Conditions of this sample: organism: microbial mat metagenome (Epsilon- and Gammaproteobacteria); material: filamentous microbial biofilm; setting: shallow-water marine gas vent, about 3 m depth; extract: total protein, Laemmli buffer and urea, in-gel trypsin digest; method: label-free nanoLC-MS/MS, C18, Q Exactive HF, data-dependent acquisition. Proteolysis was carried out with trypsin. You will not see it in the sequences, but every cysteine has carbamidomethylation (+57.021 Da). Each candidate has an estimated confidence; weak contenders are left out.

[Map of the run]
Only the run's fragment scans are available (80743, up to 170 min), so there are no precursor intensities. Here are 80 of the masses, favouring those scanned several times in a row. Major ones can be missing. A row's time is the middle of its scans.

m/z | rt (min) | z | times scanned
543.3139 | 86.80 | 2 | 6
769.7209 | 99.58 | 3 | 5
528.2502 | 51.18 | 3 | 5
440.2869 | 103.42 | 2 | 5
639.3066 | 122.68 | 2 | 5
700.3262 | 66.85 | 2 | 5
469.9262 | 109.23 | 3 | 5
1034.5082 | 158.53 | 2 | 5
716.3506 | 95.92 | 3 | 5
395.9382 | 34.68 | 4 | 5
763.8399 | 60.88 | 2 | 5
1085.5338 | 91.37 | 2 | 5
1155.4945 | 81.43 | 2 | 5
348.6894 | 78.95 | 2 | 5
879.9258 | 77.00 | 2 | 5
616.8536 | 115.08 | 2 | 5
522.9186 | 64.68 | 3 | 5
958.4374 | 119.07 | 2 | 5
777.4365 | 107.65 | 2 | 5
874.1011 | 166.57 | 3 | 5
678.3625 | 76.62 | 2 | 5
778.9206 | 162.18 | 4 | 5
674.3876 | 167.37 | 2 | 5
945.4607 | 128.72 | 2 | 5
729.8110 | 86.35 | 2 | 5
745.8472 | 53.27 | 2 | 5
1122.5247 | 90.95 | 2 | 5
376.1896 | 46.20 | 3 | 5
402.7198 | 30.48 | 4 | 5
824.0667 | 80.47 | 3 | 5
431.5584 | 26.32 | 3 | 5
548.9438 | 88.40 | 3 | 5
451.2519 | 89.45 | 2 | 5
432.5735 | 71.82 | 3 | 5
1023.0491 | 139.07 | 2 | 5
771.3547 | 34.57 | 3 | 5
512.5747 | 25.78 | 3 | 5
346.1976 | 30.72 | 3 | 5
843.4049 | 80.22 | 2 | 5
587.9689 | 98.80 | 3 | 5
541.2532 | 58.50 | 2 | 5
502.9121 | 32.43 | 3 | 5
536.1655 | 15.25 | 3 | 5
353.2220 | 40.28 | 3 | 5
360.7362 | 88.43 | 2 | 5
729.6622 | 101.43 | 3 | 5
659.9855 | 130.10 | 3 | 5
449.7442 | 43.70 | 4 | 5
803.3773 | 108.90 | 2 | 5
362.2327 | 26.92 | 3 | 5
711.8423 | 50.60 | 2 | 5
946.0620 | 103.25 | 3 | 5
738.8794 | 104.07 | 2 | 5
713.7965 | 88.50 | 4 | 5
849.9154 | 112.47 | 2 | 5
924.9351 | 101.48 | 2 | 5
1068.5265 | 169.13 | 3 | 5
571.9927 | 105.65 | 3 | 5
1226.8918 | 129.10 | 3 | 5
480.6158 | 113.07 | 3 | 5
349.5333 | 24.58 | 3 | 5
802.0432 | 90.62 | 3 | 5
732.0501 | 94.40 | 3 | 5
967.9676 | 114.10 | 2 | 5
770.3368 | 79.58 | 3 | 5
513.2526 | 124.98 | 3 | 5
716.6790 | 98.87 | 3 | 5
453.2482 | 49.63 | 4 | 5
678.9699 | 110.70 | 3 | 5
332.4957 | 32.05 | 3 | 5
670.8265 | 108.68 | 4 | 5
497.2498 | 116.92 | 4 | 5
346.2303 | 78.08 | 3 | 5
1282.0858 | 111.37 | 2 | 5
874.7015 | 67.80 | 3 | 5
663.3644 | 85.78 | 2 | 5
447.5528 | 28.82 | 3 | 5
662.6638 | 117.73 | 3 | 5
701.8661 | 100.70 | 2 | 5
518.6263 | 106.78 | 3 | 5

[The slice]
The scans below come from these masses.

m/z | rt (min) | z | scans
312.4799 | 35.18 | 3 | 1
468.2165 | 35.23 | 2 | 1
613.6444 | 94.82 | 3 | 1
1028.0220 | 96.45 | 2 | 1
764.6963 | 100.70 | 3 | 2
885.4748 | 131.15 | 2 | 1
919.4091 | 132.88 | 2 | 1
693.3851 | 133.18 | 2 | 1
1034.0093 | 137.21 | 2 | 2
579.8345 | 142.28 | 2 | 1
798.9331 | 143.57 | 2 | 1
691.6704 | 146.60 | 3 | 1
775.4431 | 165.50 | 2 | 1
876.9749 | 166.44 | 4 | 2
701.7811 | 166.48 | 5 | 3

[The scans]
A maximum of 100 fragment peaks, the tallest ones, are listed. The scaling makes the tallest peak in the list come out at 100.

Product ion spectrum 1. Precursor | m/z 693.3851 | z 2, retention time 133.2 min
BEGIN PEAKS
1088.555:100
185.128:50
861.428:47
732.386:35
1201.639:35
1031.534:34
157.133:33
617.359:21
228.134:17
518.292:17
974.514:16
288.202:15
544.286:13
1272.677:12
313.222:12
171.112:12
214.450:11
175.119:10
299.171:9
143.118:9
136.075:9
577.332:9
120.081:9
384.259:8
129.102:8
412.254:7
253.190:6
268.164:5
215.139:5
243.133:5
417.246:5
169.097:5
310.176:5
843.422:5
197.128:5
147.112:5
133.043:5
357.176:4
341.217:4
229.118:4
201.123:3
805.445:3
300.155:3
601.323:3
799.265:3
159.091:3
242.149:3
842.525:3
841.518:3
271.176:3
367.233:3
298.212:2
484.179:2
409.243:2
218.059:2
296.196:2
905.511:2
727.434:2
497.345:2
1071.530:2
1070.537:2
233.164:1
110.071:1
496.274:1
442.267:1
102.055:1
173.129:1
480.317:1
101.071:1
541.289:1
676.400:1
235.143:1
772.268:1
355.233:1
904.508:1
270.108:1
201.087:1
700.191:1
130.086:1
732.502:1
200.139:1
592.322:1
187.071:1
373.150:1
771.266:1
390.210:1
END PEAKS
Putative peptide: IALGGLEDVTELR
Probability: 99%
Competing matches: none close
Labelled peaks: y10 (1088.56), b2 (185.13), y7 (861.43), y6 (732.39), y11 (1201.64), y9 (1031.53), a2 (157.13), y5 (617.36), int(LGG) (228.13), y4 (518.29), y8 (974.51), y2 (288.20), y12 (1272.68), int(LG) (171.11), y1 (175.12), int(ALGG) (299.17), int(LG-CO) (143.12), a5 (384.26), b5 (412.25), int(LE-CO) (215.14), int(LE) (243.13), y3 (417.25), y7-H2O (843.42), int(GGLE) (357.18), int(LGGL) (341.22), int(VT) (201.12), int(GLE) (300.16), y11^2+ (601.32), int(ALG) (242.15), y2-NH3 (271.18), b3 (298.21), y10-NH3 (1071.53), y10-H2O (1070.54), E immonium (102.06), int(VT-CO) (173.13), b4 (355.23), y11-H2O^2+ (592.32)

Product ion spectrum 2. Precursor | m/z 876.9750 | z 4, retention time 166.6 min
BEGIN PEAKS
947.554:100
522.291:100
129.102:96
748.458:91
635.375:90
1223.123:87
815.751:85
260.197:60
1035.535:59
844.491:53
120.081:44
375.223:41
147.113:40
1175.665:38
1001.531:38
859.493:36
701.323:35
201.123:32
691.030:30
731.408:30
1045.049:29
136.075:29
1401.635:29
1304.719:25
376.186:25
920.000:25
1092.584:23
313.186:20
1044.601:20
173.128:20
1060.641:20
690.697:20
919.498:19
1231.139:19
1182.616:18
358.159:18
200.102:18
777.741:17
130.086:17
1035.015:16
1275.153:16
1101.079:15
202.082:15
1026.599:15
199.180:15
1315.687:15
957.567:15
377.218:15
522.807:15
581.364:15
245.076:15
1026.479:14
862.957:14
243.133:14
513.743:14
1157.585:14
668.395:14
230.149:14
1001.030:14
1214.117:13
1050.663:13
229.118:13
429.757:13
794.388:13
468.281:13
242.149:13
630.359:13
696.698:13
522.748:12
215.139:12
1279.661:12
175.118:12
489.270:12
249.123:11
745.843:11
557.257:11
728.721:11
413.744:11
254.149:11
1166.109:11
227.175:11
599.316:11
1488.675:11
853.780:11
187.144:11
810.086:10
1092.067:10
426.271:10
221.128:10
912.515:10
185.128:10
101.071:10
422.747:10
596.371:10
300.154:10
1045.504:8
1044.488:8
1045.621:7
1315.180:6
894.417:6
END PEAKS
Putative peptide: FTKPGVTLISPPPHHDIYSIEDLAQLIFDLK
Probability: 99%
Competing matches: none close
Labelled peaks: y8 (947.55), y4 (522.29), y1-H2O (129.10), y6 (748.46), y5 (635.38), b22^2+ (1223.12), b22^3+ (815.75), y2 (260.20), b19-H2O^2+ (1035.54), b8 (844.49), F immonium (120.08), y3 (375.22), y1 (147.11), y10 (1175.67), y7-NH3 (859.49), int(VT) (201.12), b7 (731.41), Y immonium (136.08), int(IFD) (376.19), b17^2+ isotope (920.00), b20-NH3^2+ (1092.58), int(LAQ) (313.19), b10 (1044.60), int(VT-CO) (173.13), y9 (1060.64), b17^2+ (919.50), y21^2+ (1231.14), y20^2+ (1182.62), int(IED) (358.16), int(AQ) (200.10), y1-NH3 (130.09), b20^2+ (1101.08), b10-H2O (1026.60), int(LI-CO) (199.18), b24^2+ isotope (1315.69), b9 (957.57), b3 (377.22), b10^2+ (522.81), int(PGVTLI) (581.36), int(ED) (245.08), b16^2+ (862.96), int(IE) (243.13), int(TK) (230.15), b18^2+ (1001.03), b22-H2O^2+ (1214.12), int(DI) (229.12), y7-H2O^2+ (429.76), int(PGVTL) (468.28), int(QL) (242.15), b6 (630.36), b19^3+ (696.70), int(TL) (215.14), b23^2+ (1279.66), int(LIFD) (489.27), b2 (249.12), b8-H2O^2+ (413.74), int(PGV) (254.15), int(LI) (227.18), int(TL-CO) (187.14), int(LAQL) (426.27), a2 (221.13), int(LA) (185.13), Q immonium (101.07), b8^2+ (422.75), int(DLA) (300.15), b24^2+ (1315.18)

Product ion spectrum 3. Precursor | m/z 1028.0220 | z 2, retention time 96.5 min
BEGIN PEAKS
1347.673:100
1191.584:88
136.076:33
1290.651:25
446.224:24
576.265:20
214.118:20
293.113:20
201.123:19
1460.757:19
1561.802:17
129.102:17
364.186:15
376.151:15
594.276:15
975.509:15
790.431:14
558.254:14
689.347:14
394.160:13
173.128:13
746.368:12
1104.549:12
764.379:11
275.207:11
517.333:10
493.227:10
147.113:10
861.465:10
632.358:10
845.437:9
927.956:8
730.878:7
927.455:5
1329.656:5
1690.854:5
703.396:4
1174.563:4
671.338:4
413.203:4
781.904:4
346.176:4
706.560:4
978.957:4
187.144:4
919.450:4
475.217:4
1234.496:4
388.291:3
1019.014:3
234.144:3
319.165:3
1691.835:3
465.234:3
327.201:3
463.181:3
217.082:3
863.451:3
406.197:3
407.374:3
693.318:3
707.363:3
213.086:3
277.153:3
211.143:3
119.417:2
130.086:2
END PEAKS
Putative peptide: SLYETLGVSENASADEIKK selected as M+1
Probability: 99%
Competing matches: none close
Labelled peaks: y13 (1347.67), y11 (1191.58), Y immonium (136.08), y12 (1290.65), b5-H2O (576.27), int(YE) (293.11), b2 (201.12), y14 (1460.76), y15 (1561.80), y1-H2O (129.10), b3 (364.19), int(YET-H2O) (376.15), b5 (594.28), y9 (975.51), y7 (790.43), b6-H2O (689.35), int(YET) (394.16), a2 (173.13), b7-H2O (746.37), y10 (1104.55), b7 (764.38), y2 (275.21), y4 (517.33), b4 (493.23), y1 (147.11), y8 (861.47), y5 (632.36), b8-H2O (845.44), y17^2+ isotope (927.96), y14^2+ (730.88), y17^2+ (927.46), y13-H2O (1329.66), y16 (1690.85), y6 (703.40), y11-NH3 (1174.56), b3-H2O (346.18), b4-H2O (475.22), y3 (388.29), a4 (465.23), int(SE) (217.08), b8 (863.45), int(LYE) (406.20), b6 (707.36), int(LY) (277.15), y1-NH3 (130.09)

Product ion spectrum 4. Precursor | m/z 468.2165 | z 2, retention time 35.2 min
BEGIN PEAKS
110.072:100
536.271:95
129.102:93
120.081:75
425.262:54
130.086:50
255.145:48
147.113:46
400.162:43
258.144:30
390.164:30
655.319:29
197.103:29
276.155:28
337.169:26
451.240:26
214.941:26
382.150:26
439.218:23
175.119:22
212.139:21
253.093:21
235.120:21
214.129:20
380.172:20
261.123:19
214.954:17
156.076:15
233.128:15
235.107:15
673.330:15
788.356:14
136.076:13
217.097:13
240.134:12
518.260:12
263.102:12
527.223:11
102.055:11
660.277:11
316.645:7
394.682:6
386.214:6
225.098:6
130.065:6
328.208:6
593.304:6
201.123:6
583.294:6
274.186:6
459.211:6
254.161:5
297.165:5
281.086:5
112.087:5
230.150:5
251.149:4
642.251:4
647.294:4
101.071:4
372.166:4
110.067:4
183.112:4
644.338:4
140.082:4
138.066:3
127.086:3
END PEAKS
Putative peptide: FDHPYEK
Probability: 99%
Competing matches: none close
Labelled peaks: H immonium (110.07), y4 (536.27), y1-H2O (129.10), F immonium (120.08), y1-NH3 (130.09), y1 (147.11), b3 (400.16), y2-H2O (258.14), int(PYE) (390.16), y5-H2O (655.32), y2 (276.16), y5^2+ (337.17), b3-H2O (382.15), y3 (439.22), int(DH) (253.09), int(HP) (235.12), int(PY) (261.12), int(PY-CO) (233.13), a2 (235.11), y5 (673.33), y6 (788.36), Y immonium (136.08), y4-H2O (518.26), b2 (263.10), int(HPYE) (527.22), E immonium (102.06), b5 (660.28), y6^2+ (394.68), int(DH-CO) (225.10), precursor-H2O^2+ (459.21), a3 (372.17)

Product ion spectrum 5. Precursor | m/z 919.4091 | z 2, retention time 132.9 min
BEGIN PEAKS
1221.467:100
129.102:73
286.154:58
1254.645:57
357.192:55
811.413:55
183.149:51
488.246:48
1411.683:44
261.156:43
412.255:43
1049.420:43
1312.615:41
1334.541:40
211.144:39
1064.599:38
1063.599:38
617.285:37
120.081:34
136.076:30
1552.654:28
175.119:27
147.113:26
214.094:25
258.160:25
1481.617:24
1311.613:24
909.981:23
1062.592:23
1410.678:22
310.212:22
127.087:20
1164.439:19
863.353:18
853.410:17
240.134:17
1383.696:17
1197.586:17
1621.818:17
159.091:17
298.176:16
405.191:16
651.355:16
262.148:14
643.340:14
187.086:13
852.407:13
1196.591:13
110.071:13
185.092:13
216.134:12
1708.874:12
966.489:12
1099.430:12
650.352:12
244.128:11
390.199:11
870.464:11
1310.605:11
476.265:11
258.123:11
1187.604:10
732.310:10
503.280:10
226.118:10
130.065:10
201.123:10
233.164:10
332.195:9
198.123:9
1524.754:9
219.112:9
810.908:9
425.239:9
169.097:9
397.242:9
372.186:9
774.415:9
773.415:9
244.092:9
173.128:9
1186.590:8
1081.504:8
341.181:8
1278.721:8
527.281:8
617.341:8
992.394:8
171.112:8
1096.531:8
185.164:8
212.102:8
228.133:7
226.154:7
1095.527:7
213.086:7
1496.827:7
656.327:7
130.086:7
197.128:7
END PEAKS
Putative peptide: VWAFLGDGEMDEPESR
Probability: 99%
Competing matches: none close
Labelled peaks: y11 (1221.47), b2 (286.15), b3 (357.19), y4 (488.25), y9 (1049.42), y12 (1334.54), y5 (617.29), F immonium (120.08), y14 (1552.65), y1 (175.12), a2 (258.16), y13 (1481.62), y10 (1164.44), y7 (863.35), W immonium (159.09), int(WAF) (405.19), y2 (262.15), y6 (732.31), int(AFL) (332.20), b5 (617.34), y8 (992.39)

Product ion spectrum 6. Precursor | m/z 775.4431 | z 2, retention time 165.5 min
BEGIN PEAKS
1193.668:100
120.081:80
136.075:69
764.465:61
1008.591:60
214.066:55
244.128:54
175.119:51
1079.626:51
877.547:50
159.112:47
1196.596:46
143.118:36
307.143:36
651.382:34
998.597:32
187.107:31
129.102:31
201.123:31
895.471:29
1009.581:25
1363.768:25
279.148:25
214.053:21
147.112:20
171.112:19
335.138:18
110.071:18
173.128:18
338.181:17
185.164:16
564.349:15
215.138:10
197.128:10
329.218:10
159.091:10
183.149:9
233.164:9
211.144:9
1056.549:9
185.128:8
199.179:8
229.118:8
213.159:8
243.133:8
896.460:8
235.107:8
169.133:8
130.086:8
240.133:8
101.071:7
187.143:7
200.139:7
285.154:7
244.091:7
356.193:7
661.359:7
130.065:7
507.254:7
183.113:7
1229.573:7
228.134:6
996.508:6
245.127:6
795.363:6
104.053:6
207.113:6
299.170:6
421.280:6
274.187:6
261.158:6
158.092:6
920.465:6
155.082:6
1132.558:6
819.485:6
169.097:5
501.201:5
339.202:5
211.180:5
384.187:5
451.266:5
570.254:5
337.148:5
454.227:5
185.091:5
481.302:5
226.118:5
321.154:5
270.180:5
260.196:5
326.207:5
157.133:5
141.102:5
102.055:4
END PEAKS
Putative peptide: SVGINAMILSLLYR
Probability: 99%
Competing matches: none close
Labelled peaks: y10 (1193.67), Y immonium (136.08), y6 (764.47), y8 (1008.59), b3 (244.13), y1 (175.12), y9 (1079.63), y7 (877.55), a2 (159.11), int(GI-CO) (143.12), y5 (651.38), b2 (187.11), int(LS) (201.12), y12 (1363.77), int(GI) (171.11), int(LS-CO) (173.13), y2 (338.18), y4 (564.35), int(IN-CO) (200.14), int(GIN) (285.15), int(GINA) (356.19), int(LS-H2O) (183.11), int(IN) (228.13), M immonium (104.05), int(INA) (299.17), y1-NH3 (158.09), b2-H2O (169.10), b4-H2O (339.20), y3 (451.27), b5-NH3 (454.23), b3-H2O (226.12), y2-NH3 (321.15), int(VGI) (270.18)

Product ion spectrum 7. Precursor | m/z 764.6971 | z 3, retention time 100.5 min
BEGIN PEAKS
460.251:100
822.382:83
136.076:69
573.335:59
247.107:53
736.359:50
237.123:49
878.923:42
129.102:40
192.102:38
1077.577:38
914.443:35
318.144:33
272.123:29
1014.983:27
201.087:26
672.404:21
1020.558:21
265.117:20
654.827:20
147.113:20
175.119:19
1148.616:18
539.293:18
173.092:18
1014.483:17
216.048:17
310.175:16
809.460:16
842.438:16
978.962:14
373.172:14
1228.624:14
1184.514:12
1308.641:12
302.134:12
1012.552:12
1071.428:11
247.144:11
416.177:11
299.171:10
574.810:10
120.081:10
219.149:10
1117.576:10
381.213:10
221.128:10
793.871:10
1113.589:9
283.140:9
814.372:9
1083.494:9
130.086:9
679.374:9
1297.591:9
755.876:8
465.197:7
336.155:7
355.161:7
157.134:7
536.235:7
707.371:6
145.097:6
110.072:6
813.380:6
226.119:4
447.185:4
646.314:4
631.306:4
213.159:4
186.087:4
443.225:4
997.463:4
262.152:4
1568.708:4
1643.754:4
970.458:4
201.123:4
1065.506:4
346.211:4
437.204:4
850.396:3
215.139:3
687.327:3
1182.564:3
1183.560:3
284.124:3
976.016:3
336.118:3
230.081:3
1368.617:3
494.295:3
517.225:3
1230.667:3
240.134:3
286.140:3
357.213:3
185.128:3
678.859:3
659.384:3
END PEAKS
Putative peptide: YTAEALGDYCAGPNHVLPTSR
Probability: 99%
Competing matches: none close
Labelled peaks: y4 (460.25), y15^2+ (822.38), Y immonium (136.08), y5 (573.34), b2-H2O (247.11), y13^2+ (736.36), a2 (237.12), y16^2+ (878.92), y10 (1077.58), y17^2+ (914.44), b3-H2O (318.14), int(AEA) (272.12), y19^2+ isotope (1014.98), int(AE) (201.09), y6 (672.40), y9 (1020.56), b2 (265.12), y12^2+ (654.83), y1 (175.12), y11 (1148.62), y10^2+ (539.29), int(TA) (173.09), y19^2+ (1014.48), y7 (809.46), y18^2+ (978.96), int(TAEA) (373.17), y12 (1308.64), int(TAE) (302.13), y11^2+ (574.81), y14^2+ (793.87), b4 (465.20), b3 (336.16), int(AL-CO) (157.13), b5 (536.24), int(TA-CO) (145.10), H immonium (110.07), y15-H2O^2+ (813.38), int(AGP) (226.12), b4-H2O (447.19), y12-NH3^2+ (646.31), b6-H2O (631.31), int(VL) (213.16), y4-NH3 (443.23), y2 (262.15), y15 (1643.75), y18-NH3^2+ (970.46), a4 (437.20), int(TAE-H2O) (284.12), int(GDY) (336.12), int(LGD) (286.14), int(AL) (185.13)

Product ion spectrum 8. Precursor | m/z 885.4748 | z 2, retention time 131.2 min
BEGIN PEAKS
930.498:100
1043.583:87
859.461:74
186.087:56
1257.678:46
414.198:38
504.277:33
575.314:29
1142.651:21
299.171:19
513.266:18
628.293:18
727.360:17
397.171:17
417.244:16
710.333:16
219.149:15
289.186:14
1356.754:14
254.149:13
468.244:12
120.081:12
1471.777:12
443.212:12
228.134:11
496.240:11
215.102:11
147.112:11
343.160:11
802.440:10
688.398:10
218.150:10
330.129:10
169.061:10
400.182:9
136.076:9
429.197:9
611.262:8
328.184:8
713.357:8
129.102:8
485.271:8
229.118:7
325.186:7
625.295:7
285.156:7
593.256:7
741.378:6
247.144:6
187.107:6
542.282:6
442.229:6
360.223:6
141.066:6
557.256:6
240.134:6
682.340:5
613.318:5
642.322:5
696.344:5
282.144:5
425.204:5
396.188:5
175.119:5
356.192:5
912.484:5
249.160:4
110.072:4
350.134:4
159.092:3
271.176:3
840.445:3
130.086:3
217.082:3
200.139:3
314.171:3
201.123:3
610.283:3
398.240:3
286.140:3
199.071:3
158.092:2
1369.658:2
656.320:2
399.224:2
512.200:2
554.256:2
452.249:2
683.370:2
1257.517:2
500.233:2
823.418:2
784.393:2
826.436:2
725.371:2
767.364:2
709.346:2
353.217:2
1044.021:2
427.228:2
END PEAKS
Putative peptide: ANLDVDVIAGNIASGAAAK
Probability: 98%
Competing matches: none close
Labelled peaks: y11 (930.50), y12 (1043.58), y10 (859.46), b2 (186.09), y14 (1257.68), b4 (414.20), y6 (504.28), y7 (575.31), y13 (1142.65), b3 (299.17), b5 (513.27), b6 (628.29), b7 (727.36), b4-NH3 (397.17), y5 (417.24), b7-NH3 (710.33), y3 (289.19), y15 (1356.75), y16 (1471.78), int(LDVD) (443.21), int(NL) (228.13), b5-NH3 (496.24), int(DV) (215.10), y1 (147.11), int(NLD) (343.16), y9 (802.44), y8 (688.40), y2 (218.15), int(DVD) (330.13), b2-NH3 (169.06), int(DVDV) (429.20), b6-NH3 (611.26), int(LDV) (328.18), y1-H2O (129.10), a5 (485.27), int(LD) (229.12), int(GNI) (285.16), int(DV-CO) (187.11), int(NLDV) (442.23), y4 (360.22), b3-NH3 (282.14), b4-H2O (396.19), int(IAGN) (356.19), y11-H2O (912.48), a3 (271.18), b8 (840.45), y1-NH3 (130.09), y2-H2O (200.14), int(VDV) (314.17), y2-NH3 (201.12), b6-H2O (610.28), a2 (158.09), int(DVIA) (399.22), b8-NH3 (823.42), b7-H2O (709.35)

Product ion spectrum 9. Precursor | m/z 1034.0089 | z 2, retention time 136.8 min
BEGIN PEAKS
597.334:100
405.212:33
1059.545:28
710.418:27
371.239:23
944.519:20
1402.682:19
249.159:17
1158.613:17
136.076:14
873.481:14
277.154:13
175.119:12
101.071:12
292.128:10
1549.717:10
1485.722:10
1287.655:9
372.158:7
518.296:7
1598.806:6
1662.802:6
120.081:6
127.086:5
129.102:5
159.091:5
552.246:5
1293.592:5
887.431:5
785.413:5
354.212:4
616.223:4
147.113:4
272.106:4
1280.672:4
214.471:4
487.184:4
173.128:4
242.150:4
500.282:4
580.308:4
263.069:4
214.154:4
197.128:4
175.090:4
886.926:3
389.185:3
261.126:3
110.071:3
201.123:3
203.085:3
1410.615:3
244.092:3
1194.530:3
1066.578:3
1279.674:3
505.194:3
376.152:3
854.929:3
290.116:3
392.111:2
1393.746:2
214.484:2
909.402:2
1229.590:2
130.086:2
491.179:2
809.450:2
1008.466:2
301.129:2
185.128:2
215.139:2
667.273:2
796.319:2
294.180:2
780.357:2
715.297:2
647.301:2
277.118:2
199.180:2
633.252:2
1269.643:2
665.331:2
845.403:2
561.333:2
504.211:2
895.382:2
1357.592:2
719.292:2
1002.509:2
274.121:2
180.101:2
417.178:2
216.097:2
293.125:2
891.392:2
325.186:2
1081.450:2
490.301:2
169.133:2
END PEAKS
Putative peptide: IYELM(+15.99)NAVDEYIPEPVR
Probability: 99%
Competing matches: none close
Labelled peaks: y5 (597.33), y6 (710.42), y3 (371.24), a2 (249.16), Y immonium (136.08), y7 (873.48), b2 (277.15), y1 (175.12), b13-H2O (1549.72), y11 (1287.66), b11-CH4SO (1293.59), y15-H2O^2+ isotope (887.43), y3-NH3 (354.21), y4 (500.28), y5-NH3 (580.31), int(PV) (197.13), y15-H2O^2+ (886.93), int(LM(+15.99)) (261.13), b10 (1194.53), b6 (780.36), y11-H2O (1269.64), int(ELM(+15.99)N) (504.21), b11 (1357.59), int(PV-CO) (169.13)

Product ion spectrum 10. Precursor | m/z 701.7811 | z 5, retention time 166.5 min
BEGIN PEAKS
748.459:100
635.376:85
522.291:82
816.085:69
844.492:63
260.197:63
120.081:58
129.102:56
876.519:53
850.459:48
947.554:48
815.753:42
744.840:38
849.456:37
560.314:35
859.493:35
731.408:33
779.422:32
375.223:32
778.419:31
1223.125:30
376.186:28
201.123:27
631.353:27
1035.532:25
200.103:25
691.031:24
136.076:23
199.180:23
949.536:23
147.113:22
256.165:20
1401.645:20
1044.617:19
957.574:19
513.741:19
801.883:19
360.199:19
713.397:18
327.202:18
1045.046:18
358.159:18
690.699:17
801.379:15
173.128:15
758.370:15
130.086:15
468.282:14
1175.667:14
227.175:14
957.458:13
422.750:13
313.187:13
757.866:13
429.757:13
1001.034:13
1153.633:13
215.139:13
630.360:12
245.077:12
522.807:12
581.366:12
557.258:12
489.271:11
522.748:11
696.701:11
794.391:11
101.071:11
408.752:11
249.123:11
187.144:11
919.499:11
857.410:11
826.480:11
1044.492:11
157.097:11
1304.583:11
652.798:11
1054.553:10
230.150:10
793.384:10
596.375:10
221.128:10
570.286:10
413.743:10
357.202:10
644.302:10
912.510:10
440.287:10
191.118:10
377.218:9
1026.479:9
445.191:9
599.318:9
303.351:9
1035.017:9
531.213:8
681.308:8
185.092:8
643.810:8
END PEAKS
Same neutral mass as scan 2, at another charge and at about the same time. The peaks in common include that scan's y1, y2, y3, y4, y5, y6, y8 and y10.
Putative peptide: FTKPGVTLISPPPHHDIYSIEDLAQLIFDLK
Probability: 99%
Competing matches: none close
Labelled peaks: y6 (748.46), y5 (635.38), y4 (522.29), b22^3+ isotope (816.09), b8 (844.49), y2 (260.20), F immonium (120.08), y1-H2O (129.10), y7 (876.52), y8 (947.55), b22^3+ (815.75), y7-NH3 (859.49), b7 (731.41), y3 (375.22), b22^2+ (1223.13), int(IFD) (376.19), int(VT) (201.12), int(AQ) (200.10), Y immonium (136.08), int(LI-CO) (199.18), y1 (147.11), b10 (1044.62), b9 (957.57), b7-H2O (713.40), int(IED) (358.16), int(VT-CO) (173.13), y1-NH3 (130.09), int(PGVTL) (468.28), y10 (1175.67), int(LI) (227.18), b8^2+ (422.75), int(LAQ) (313.19), y7-H2O^2+ (429.76), b18^2+ (1001.03), int(TL) (215.14), b6 (630.36), int(ED) (245.08), b10^2+ (522.81), int(PGVTLI) (581.37), int(LIFD) (489.27), b19^3+ (696.70), Q immonium (101.07), b2 (249.12), int(TL-CO) (187.14), b17^2+ (919.50), b8-H2O (826.48), int(GV) (157.10), int(TK) (230.15), a2 (221.13), b8-H2O^2+ (413.74), b7-H2O^2+ (357.20), b3 (377.22), int(SIED) (445.19), int(PPPHHD) (681.31), int(SP) (185.09)
Likely interfering peptide: AAIAIEELGANVVAFASLANR, charge 3, m/z 700.72; its peaks: b3 (256.17), b4 (327.20), y3 (360.20), b5 (440.29), y5 (560.31), y6 (631.35), y7 (778.42), y8 (849.46)

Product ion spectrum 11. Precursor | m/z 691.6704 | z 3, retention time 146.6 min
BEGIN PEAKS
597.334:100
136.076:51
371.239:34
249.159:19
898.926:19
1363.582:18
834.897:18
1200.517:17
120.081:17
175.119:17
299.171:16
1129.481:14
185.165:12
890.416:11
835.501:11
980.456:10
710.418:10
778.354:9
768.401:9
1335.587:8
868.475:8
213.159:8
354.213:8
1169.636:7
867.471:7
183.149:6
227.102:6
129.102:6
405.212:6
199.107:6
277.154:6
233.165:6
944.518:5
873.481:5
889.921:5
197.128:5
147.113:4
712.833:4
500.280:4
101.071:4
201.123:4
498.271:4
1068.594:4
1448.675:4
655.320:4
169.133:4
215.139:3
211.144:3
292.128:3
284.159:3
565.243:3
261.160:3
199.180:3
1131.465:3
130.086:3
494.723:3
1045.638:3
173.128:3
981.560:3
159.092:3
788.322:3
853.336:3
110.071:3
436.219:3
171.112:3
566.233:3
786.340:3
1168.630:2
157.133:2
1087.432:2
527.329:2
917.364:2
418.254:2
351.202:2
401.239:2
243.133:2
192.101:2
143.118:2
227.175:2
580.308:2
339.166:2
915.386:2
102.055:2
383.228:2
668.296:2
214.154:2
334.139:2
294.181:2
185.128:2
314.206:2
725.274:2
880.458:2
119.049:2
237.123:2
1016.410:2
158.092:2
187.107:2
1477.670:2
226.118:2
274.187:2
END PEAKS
Against scan 9, this peptide measures about 5.99 Da heavier. Shared peaks include that scan's b2, y1, y3, y4, y5, y6 and y7. Moved by the same mass: scan 9's b6 to 786.34, b10 to 1200.52, b11 to 1363.58.
Putative peptide: IYELMNAVDEYIPEPVR and a sodium ion in place of a proton (+21.982 Da), position not fixed by the fragments
Probability: 90%
Competing matches: none close
Labelled peaks: y5 (597.33), Y immonium (136.08), y3 (371.24), a2 (249.16), y15^2+ (898.93), b11 (1363.58), b10 (1200.52), y1 (175.12), y5^2+ (299.17), y15-NH3^2+ (890.42), y16^2+ (980.46), y6 (710.42), a11 (1335.59), y3-NH3 (354.21), int(IP-CO) (183.15), int(PE) (227.10), int(PE-CO) (199.11), b2 (277.15), y7 (873.48), y15-H2O^2+ (889.92), int(PV) (197.13), y4 (500.28), int(PV-CO) (169.13), int(IP) (211.14), int(AV) (171.11), b6 (786.34), int(AV-CO) (143.12), y5-NH3 (580.31), E immonium (102.06), y1-NH3 (158.09), y2 (274.19)

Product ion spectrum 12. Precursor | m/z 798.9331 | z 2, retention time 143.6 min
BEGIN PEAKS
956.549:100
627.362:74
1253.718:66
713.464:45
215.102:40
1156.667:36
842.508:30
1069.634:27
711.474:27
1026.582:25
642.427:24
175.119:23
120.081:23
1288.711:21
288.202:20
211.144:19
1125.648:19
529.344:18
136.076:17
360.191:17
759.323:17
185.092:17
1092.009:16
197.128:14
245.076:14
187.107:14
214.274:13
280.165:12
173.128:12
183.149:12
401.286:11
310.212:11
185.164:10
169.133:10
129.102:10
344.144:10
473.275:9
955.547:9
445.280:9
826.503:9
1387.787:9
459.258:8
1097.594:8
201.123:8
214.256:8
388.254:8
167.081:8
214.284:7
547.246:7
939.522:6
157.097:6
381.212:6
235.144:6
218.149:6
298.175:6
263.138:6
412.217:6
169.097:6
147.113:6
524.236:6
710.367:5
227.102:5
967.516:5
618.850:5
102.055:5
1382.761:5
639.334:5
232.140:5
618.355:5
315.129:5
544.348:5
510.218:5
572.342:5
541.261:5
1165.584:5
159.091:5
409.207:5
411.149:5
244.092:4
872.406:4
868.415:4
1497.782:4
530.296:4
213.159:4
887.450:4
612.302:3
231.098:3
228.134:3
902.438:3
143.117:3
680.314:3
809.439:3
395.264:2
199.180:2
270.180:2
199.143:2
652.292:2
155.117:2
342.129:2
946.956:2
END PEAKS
Putative peptide: VDEPSINEALQILR
Probability: 99%
Competing matches: none close
Labelled peaks: y8 (956.55), y11^2+ (627.36), y11 (1253.72), y6 (713.46), b2 (215.10), y10 (1156.67), y7 (842.51), y9 (1069.63), y5 (642.43), y1 (175.12), y2 (288.20), y4 (529.34), int(PS) (185.09), int(DE) (245.08), a2 (187.11), int(PSI-H2O) (280.17), int(SI-CO) (173.13), y3 (401.29), b3 (344.14), int(SI) (201.12), int(PS-H2O) (167.08), y8-NH3 (939.52), int(PS-CO) (157.10), int(PSI) (298.18), int(PSIN) (412.22), int(EP) (227.10), y11-NH3^2+ (618.85), E immonium (102.06), y12 (1382.76), y11-H2O^2+ (618.36), int(NEA) (315.13), b5-H2O (510.22), int(PSINE) (541.26), int(NE) (244.09), y13 (1497.78), int(IN) (228.13), int(DEP) (342.13)

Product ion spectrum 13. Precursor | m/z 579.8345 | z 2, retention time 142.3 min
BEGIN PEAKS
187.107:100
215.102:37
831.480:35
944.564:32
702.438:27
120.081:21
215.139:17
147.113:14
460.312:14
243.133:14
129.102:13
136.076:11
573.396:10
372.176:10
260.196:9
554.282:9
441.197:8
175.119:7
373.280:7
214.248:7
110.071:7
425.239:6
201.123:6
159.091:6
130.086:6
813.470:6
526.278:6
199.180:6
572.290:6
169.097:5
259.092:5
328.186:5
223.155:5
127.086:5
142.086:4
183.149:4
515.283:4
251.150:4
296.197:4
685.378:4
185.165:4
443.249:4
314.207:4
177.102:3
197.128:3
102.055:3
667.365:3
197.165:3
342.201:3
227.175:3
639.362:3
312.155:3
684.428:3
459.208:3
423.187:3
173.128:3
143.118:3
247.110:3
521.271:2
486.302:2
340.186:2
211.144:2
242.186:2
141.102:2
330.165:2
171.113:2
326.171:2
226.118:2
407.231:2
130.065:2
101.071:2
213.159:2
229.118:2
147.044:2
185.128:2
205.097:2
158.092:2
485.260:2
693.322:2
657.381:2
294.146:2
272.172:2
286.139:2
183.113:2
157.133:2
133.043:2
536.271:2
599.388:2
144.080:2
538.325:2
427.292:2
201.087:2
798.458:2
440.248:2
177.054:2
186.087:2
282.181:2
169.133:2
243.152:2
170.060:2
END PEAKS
Putative peptide: DVLEEISLLK
Probability: 99%
Competing matches: none close
Labelled peaks: a2 (187.11), b2 (215.10), y7 (831.48), y8 (944.56), y6 (702.44), int(LE-CO) (215.14), y1 (147.11), y4 (460.31), int(LE) (243.13), y1-H2O (129.10), y5 (573.40), int(LEE) (372.18), y2 (260.20), y3 (373.28), int(IS) (201.12), y1-NH3 (130.09), y7-H2O (813.47), int(LL-CO) (199.18), int(EE) (259.09), b3 (328.19), int(ISL-H2O) (296.20), int(VL-CO) (185.17), int(EISL) (443.25), int(ISL) (314.21), E immonium (102.06), int(VLE) (342.20), int(LL) (227.18), int(EIS-H2O) (312.16), y6-H2O (684.43), int(EEIS) (459.21), int(IS-CO) (173.13), y2-H2O (242.19), int(EIS) (330.17), int(VL) (213.16), int(LEEI) (485.26), int(IS-H2O) (183.11), int(ISLL) (427.29)

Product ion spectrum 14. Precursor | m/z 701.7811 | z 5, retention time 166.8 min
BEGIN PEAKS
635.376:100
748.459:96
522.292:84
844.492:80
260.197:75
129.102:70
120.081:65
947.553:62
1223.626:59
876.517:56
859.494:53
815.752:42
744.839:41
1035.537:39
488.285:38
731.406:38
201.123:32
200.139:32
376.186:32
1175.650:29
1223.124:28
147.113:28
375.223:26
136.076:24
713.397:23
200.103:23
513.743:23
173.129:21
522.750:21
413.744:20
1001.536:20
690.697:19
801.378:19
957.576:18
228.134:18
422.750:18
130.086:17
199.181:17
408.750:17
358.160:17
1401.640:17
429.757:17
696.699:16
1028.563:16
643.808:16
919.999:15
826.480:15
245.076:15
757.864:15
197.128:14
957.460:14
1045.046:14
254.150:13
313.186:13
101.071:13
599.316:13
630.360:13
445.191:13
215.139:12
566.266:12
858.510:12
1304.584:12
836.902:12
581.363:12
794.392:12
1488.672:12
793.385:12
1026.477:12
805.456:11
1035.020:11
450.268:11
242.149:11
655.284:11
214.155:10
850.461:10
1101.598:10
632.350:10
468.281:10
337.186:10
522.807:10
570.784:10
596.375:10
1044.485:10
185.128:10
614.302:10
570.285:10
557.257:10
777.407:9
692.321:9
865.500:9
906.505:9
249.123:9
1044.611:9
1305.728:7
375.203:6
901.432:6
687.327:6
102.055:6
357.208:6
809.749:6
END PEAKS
The same precursor as scan 10 and at about the same time. The peaks in common include that scan's y1, y2, y3, y4, y5, y6, y7 and y8.
Putative peptide: FTKPGVTLISPPPHHDIYSIEDLAQLIFDLK
Probability: 99%
Competing matches: none close
Labelled peaks: y5 (635.38), y6 (748.46), y4 (522.29), b8 (844.49), y2 (260.20), y1-H2O (129.10), F immonium (120.08), y8 (947.55), b22^2+ isotope (1223.63), y7 (876.52), y7-NH3 (859.49), b22^3+ (815.75), b19-H2O^2+ (1035.54), b7 (731.41), int(VT) (201.12), int(IFD) (376.19), b22^2+ (1223.12), y1 (147.11), y3 (375.22), Y immonium (136.08), b7-H2O (713.40), int(AQ) (200.10), int(VT-CO) (173.13), b8-H2O^2+ (413.74), b9 (957.58), b8^2+ (422.75), y1-NH3 (130.09), int(IED) (358.16), y7-H2O^2+ (429.76), b19^3+ (696.70), b8-H2O (826.48), int(ED) (245.08), int(TL-H2O) (197.13), int(PGV) (254.15), int(LAQ) (313.19), Q immonium (101.07), b6 (630.36), int(SIED) (445.19), int(TL) (215.14), y7-H2O (858.51), int(PGVTLI) (581.36), int(QL) (242.15), int(QL-CO) (214.16), int(PGVTL) (468.28), b10^2+ (522.81), int(LA) (185.13), b21^3+ (777.41), b2 (249.12), b10 (1044.61), E immonium (102.06)

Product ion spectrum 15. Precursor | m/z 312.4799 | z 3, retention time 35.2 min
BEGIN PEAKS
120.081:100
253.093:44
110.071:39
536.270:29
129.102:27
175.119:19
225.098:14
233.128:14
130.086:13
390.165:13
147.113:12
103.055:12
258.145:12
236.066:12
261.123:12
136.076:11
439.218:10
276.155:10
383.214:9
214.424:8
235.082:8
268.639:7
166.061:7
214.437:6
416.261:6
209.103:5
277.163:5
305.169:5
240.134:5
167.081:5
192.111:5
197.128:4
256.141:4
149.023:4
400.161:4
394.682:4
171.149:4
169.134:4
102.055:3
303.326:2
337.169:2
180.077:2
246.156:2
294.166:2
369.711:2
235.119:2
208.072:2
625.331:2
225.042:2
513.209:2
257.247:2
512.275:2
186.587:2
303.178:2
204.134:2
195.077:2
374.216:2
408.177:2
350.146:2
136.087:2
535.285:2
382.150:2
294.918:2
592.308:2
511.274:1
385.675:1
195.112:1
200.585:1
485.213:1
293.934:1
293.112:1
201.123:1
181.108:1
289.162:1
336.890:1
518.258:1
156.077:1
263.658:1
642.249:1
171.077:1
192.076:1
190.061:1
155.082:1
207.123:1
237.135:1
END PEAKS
Same neutral mass as scan 4, at another charge and at about the same time. Recurring here: that scan's b3, y1, y2, y3, y4, y5^2+ and y6^2+.
Putative peptide: FDHPYEK
Probability: 99%
Competing matches: none close
Labelled peaks: F immonium (120.08), int(DH) (253.09), H immonium (110.07), y4 (536.27), y1-H2O (129.10), int(DH-CO) (225.10), int(PY-CO) (233.13), y1-NH3 (130.09), int(PYE) (390.17), y1 (147.11), y2-H2O (258.15), int(PY) (261.12), Y immonium (136.08), y3 (439.22), y2 (276.16), y4^2+ (268.64), b3 (400.16), y6^2+ (394.68), E immonium (102.06), y5^2+ (337.17), int(HP) (235.12), int(DHPY) (513.21), int(DHP) (350.15), b3-H2O (382.15), y6-H2O^2+ (385.68), b3^2+ (200.59), int(YE) (293.11), y4-H2O (518.26), int(HP-CO) (207.12)

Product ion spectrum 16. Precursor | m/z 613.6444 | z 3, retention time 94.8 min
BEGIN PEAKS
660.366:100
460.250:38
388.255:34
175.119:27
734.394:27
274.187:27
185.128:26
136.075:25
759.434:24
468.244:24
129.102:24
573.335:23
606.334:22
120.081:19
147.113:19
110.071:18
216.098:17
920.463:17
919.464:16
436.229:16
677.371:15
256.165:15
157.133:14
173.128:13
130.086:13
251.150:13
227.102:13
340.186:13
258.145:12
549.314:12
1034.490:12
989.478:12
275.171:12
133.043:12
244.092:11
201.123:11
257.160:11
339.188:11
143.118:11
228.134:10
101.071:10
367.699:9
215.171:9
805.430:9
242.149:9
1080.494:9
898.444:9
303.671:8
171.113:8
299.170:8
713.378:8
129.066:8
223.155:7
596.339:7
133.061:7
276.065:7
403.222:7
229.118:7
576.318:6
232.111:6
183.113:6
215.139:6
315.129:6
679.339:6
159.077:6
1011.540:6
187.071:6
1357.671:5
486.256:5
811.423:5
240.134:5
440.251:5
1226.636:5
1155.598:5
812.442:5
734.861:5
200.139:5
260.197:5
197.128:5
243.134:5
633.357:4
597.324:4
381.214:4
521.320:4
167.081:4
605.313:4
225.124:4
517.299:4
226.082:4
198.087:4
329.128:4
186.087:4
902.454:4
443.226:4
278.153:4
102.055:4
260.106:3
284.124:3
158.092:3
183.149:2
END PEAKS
Putative peptide: HLANLGAGADCVSIGEVR
Probability: 99%
Competing matches: none close
Labelled peaks: y6 (660.37), y4 (460.25), y1 (175.12), b8 (734.39), y2 (274.19), int(LA) (185.13), y7 (759.43), y5 (573.34), b6 (606.33), H immonium (110.07), b10 (920.46), y8 (919.46), b4 (436.23), b7 (677.37), int(LA-CO) (157.13), int(SI-CO) (173.13), b2 (251.15), int(SIG) (258.15), b5 (549.31), y9 (1034.49), C(cam) immonium (133.04), int(GAD) (244.09), int(SI) (201.12), y2-NH3 (257.16), b7^2+ (339.19), int(LG-CO) (143.12), int(NL) (228.13), int(GA-CO) (101.07), b8^2+ (367.70), b9 (805.43), int(LGA) (242.15), b11 (1080.49), b6^2+ (303.67), int(LG) (171.11), int(LAN) (299.17), int(GA) (129.07), a2 (223.16), int(DC) (276.07), int(EV) (229.12), int(CV-CO) (232.11), int(SI-H2O) (183.11), int(AGAD) (315.13), int(AD-CO) (159.08), int(AD) (187.07), int(SIG-H2O) (240.13), int(NL-CO) (200.14), a5 (521.32), int(AN) (186.09), b10-H2O (902.45), y4-NH3 (443.23), E immonium (102.06), int(CV) (260.11), y1-NH3 (158.09)

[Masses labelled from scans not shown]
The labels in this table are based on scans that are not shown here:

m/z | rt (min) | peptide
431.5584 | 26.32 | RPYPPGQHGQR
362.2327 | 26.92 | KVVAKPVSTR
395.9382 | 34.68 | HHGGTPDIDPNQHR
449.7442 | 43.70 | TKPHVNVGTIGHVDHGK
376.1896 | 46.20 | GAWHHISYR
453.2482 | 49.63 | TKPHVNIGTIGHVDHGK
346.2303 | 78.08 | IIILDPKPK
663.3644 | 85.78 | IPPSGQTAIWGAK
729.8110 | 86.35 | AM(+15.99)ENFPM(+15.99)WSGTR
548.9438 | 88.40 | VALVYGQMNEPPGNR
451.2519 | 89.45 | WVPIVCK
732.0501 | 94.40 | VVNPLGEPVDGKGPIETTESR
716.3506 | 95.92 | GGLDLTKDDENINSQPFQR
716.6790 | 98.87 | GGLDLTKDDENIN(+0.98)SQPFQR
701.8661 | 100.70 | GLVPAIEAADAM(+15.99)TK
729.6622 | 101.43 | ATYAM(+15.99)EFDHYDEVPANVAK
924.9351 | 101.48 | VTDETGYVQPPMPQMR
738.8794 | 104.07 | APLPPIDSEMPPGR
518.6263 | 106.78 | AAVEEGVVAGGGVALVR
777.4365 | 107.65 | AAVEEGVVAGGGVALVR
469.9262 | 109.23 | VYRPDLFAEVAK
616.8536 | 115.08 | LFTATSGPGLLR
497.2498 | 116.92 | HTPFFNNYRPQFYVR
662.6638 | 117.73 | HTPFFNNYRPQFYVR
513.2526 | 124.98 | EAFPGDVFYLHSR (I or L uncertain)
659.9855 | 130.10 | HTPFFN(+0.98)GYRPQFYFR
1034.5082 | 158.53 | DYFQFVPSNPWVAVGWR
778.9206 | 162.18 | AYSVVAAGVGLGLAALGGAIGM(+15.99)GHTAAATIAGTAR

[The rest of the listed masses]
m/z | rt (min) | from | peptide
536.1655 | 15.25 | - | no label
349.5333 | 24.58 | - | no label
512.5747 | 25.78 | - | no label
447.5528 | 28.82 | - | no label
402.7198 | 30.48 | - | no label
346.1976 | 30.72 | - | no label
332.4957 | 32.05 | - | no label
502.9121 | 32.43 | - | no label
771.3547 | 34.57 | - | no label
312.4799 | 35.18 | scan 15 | FDHPYEK
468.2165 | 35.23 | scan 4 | FDHPYEK
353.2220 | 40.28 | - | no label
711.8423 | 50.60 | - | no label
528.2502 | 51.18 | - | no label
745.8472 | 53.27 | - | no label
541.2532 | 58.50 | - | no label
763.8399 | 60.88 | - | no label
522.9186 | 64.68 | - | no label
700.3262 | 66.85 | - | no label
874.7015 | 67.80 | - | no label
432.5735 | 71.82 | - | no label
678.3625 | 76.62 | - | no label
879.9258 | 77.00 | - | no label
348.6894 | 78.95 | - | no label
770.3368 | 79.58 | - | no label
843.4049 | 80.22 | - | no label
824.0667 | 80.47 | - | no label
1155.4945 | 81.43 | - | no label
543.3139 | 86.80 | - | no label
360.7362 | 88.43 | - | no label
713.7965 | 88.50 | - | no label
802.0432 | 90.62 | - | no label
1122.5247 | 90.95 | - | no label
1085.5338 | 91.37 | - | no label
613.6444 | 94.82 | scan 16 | HLANLGAGADCVSIGEVR
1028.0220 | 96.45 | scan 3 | SLYETLGVSENASADEIKK selected as M+1
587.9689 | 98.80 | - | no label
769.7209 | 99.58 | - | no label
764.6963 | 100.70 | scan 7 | YTAEALGDYCAGPNHVLPTSR
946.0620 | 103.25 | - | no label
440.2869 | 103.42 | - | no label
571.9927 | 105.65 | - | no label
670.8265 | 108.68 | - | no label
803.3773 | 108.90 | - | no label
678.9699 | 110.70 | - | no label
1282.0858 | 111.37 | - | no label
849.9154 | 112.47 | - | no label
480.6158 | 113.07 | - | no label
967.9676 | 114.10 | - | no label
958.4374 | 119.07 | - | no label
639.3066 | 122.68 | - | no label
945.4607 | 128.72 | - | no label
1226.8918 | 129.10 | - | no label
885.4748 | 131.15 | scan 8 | ANLDVDVIAGNIASGAAAK
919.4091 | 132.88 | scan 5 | VWAFLGDGEMDEPESR
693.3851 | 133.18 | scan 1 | IALGGLEDVTELR
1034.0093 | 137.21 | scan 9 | IYELM(+15.99)NAVDEYIPEPVR
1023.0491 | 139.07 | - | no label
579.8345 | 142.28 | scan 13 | DVLEEISLLK
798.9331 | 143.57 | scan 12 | VDEPSINEALQILR
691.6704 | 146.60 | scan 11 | IYELMNAVDEYIPEPVR, carrying a sodium ion in place of a proton (+21.982 Da) at an undetermined site
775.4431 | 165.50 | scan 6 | SVGINAMILSLLYR
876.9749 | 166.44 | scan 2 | FTKPGVTLISPPPHHDIYSIEDLAQLIFDLK
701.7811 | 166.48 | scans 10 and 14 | FTKPGVTLISPPPHHDIYSIEDLAQLIFDLK
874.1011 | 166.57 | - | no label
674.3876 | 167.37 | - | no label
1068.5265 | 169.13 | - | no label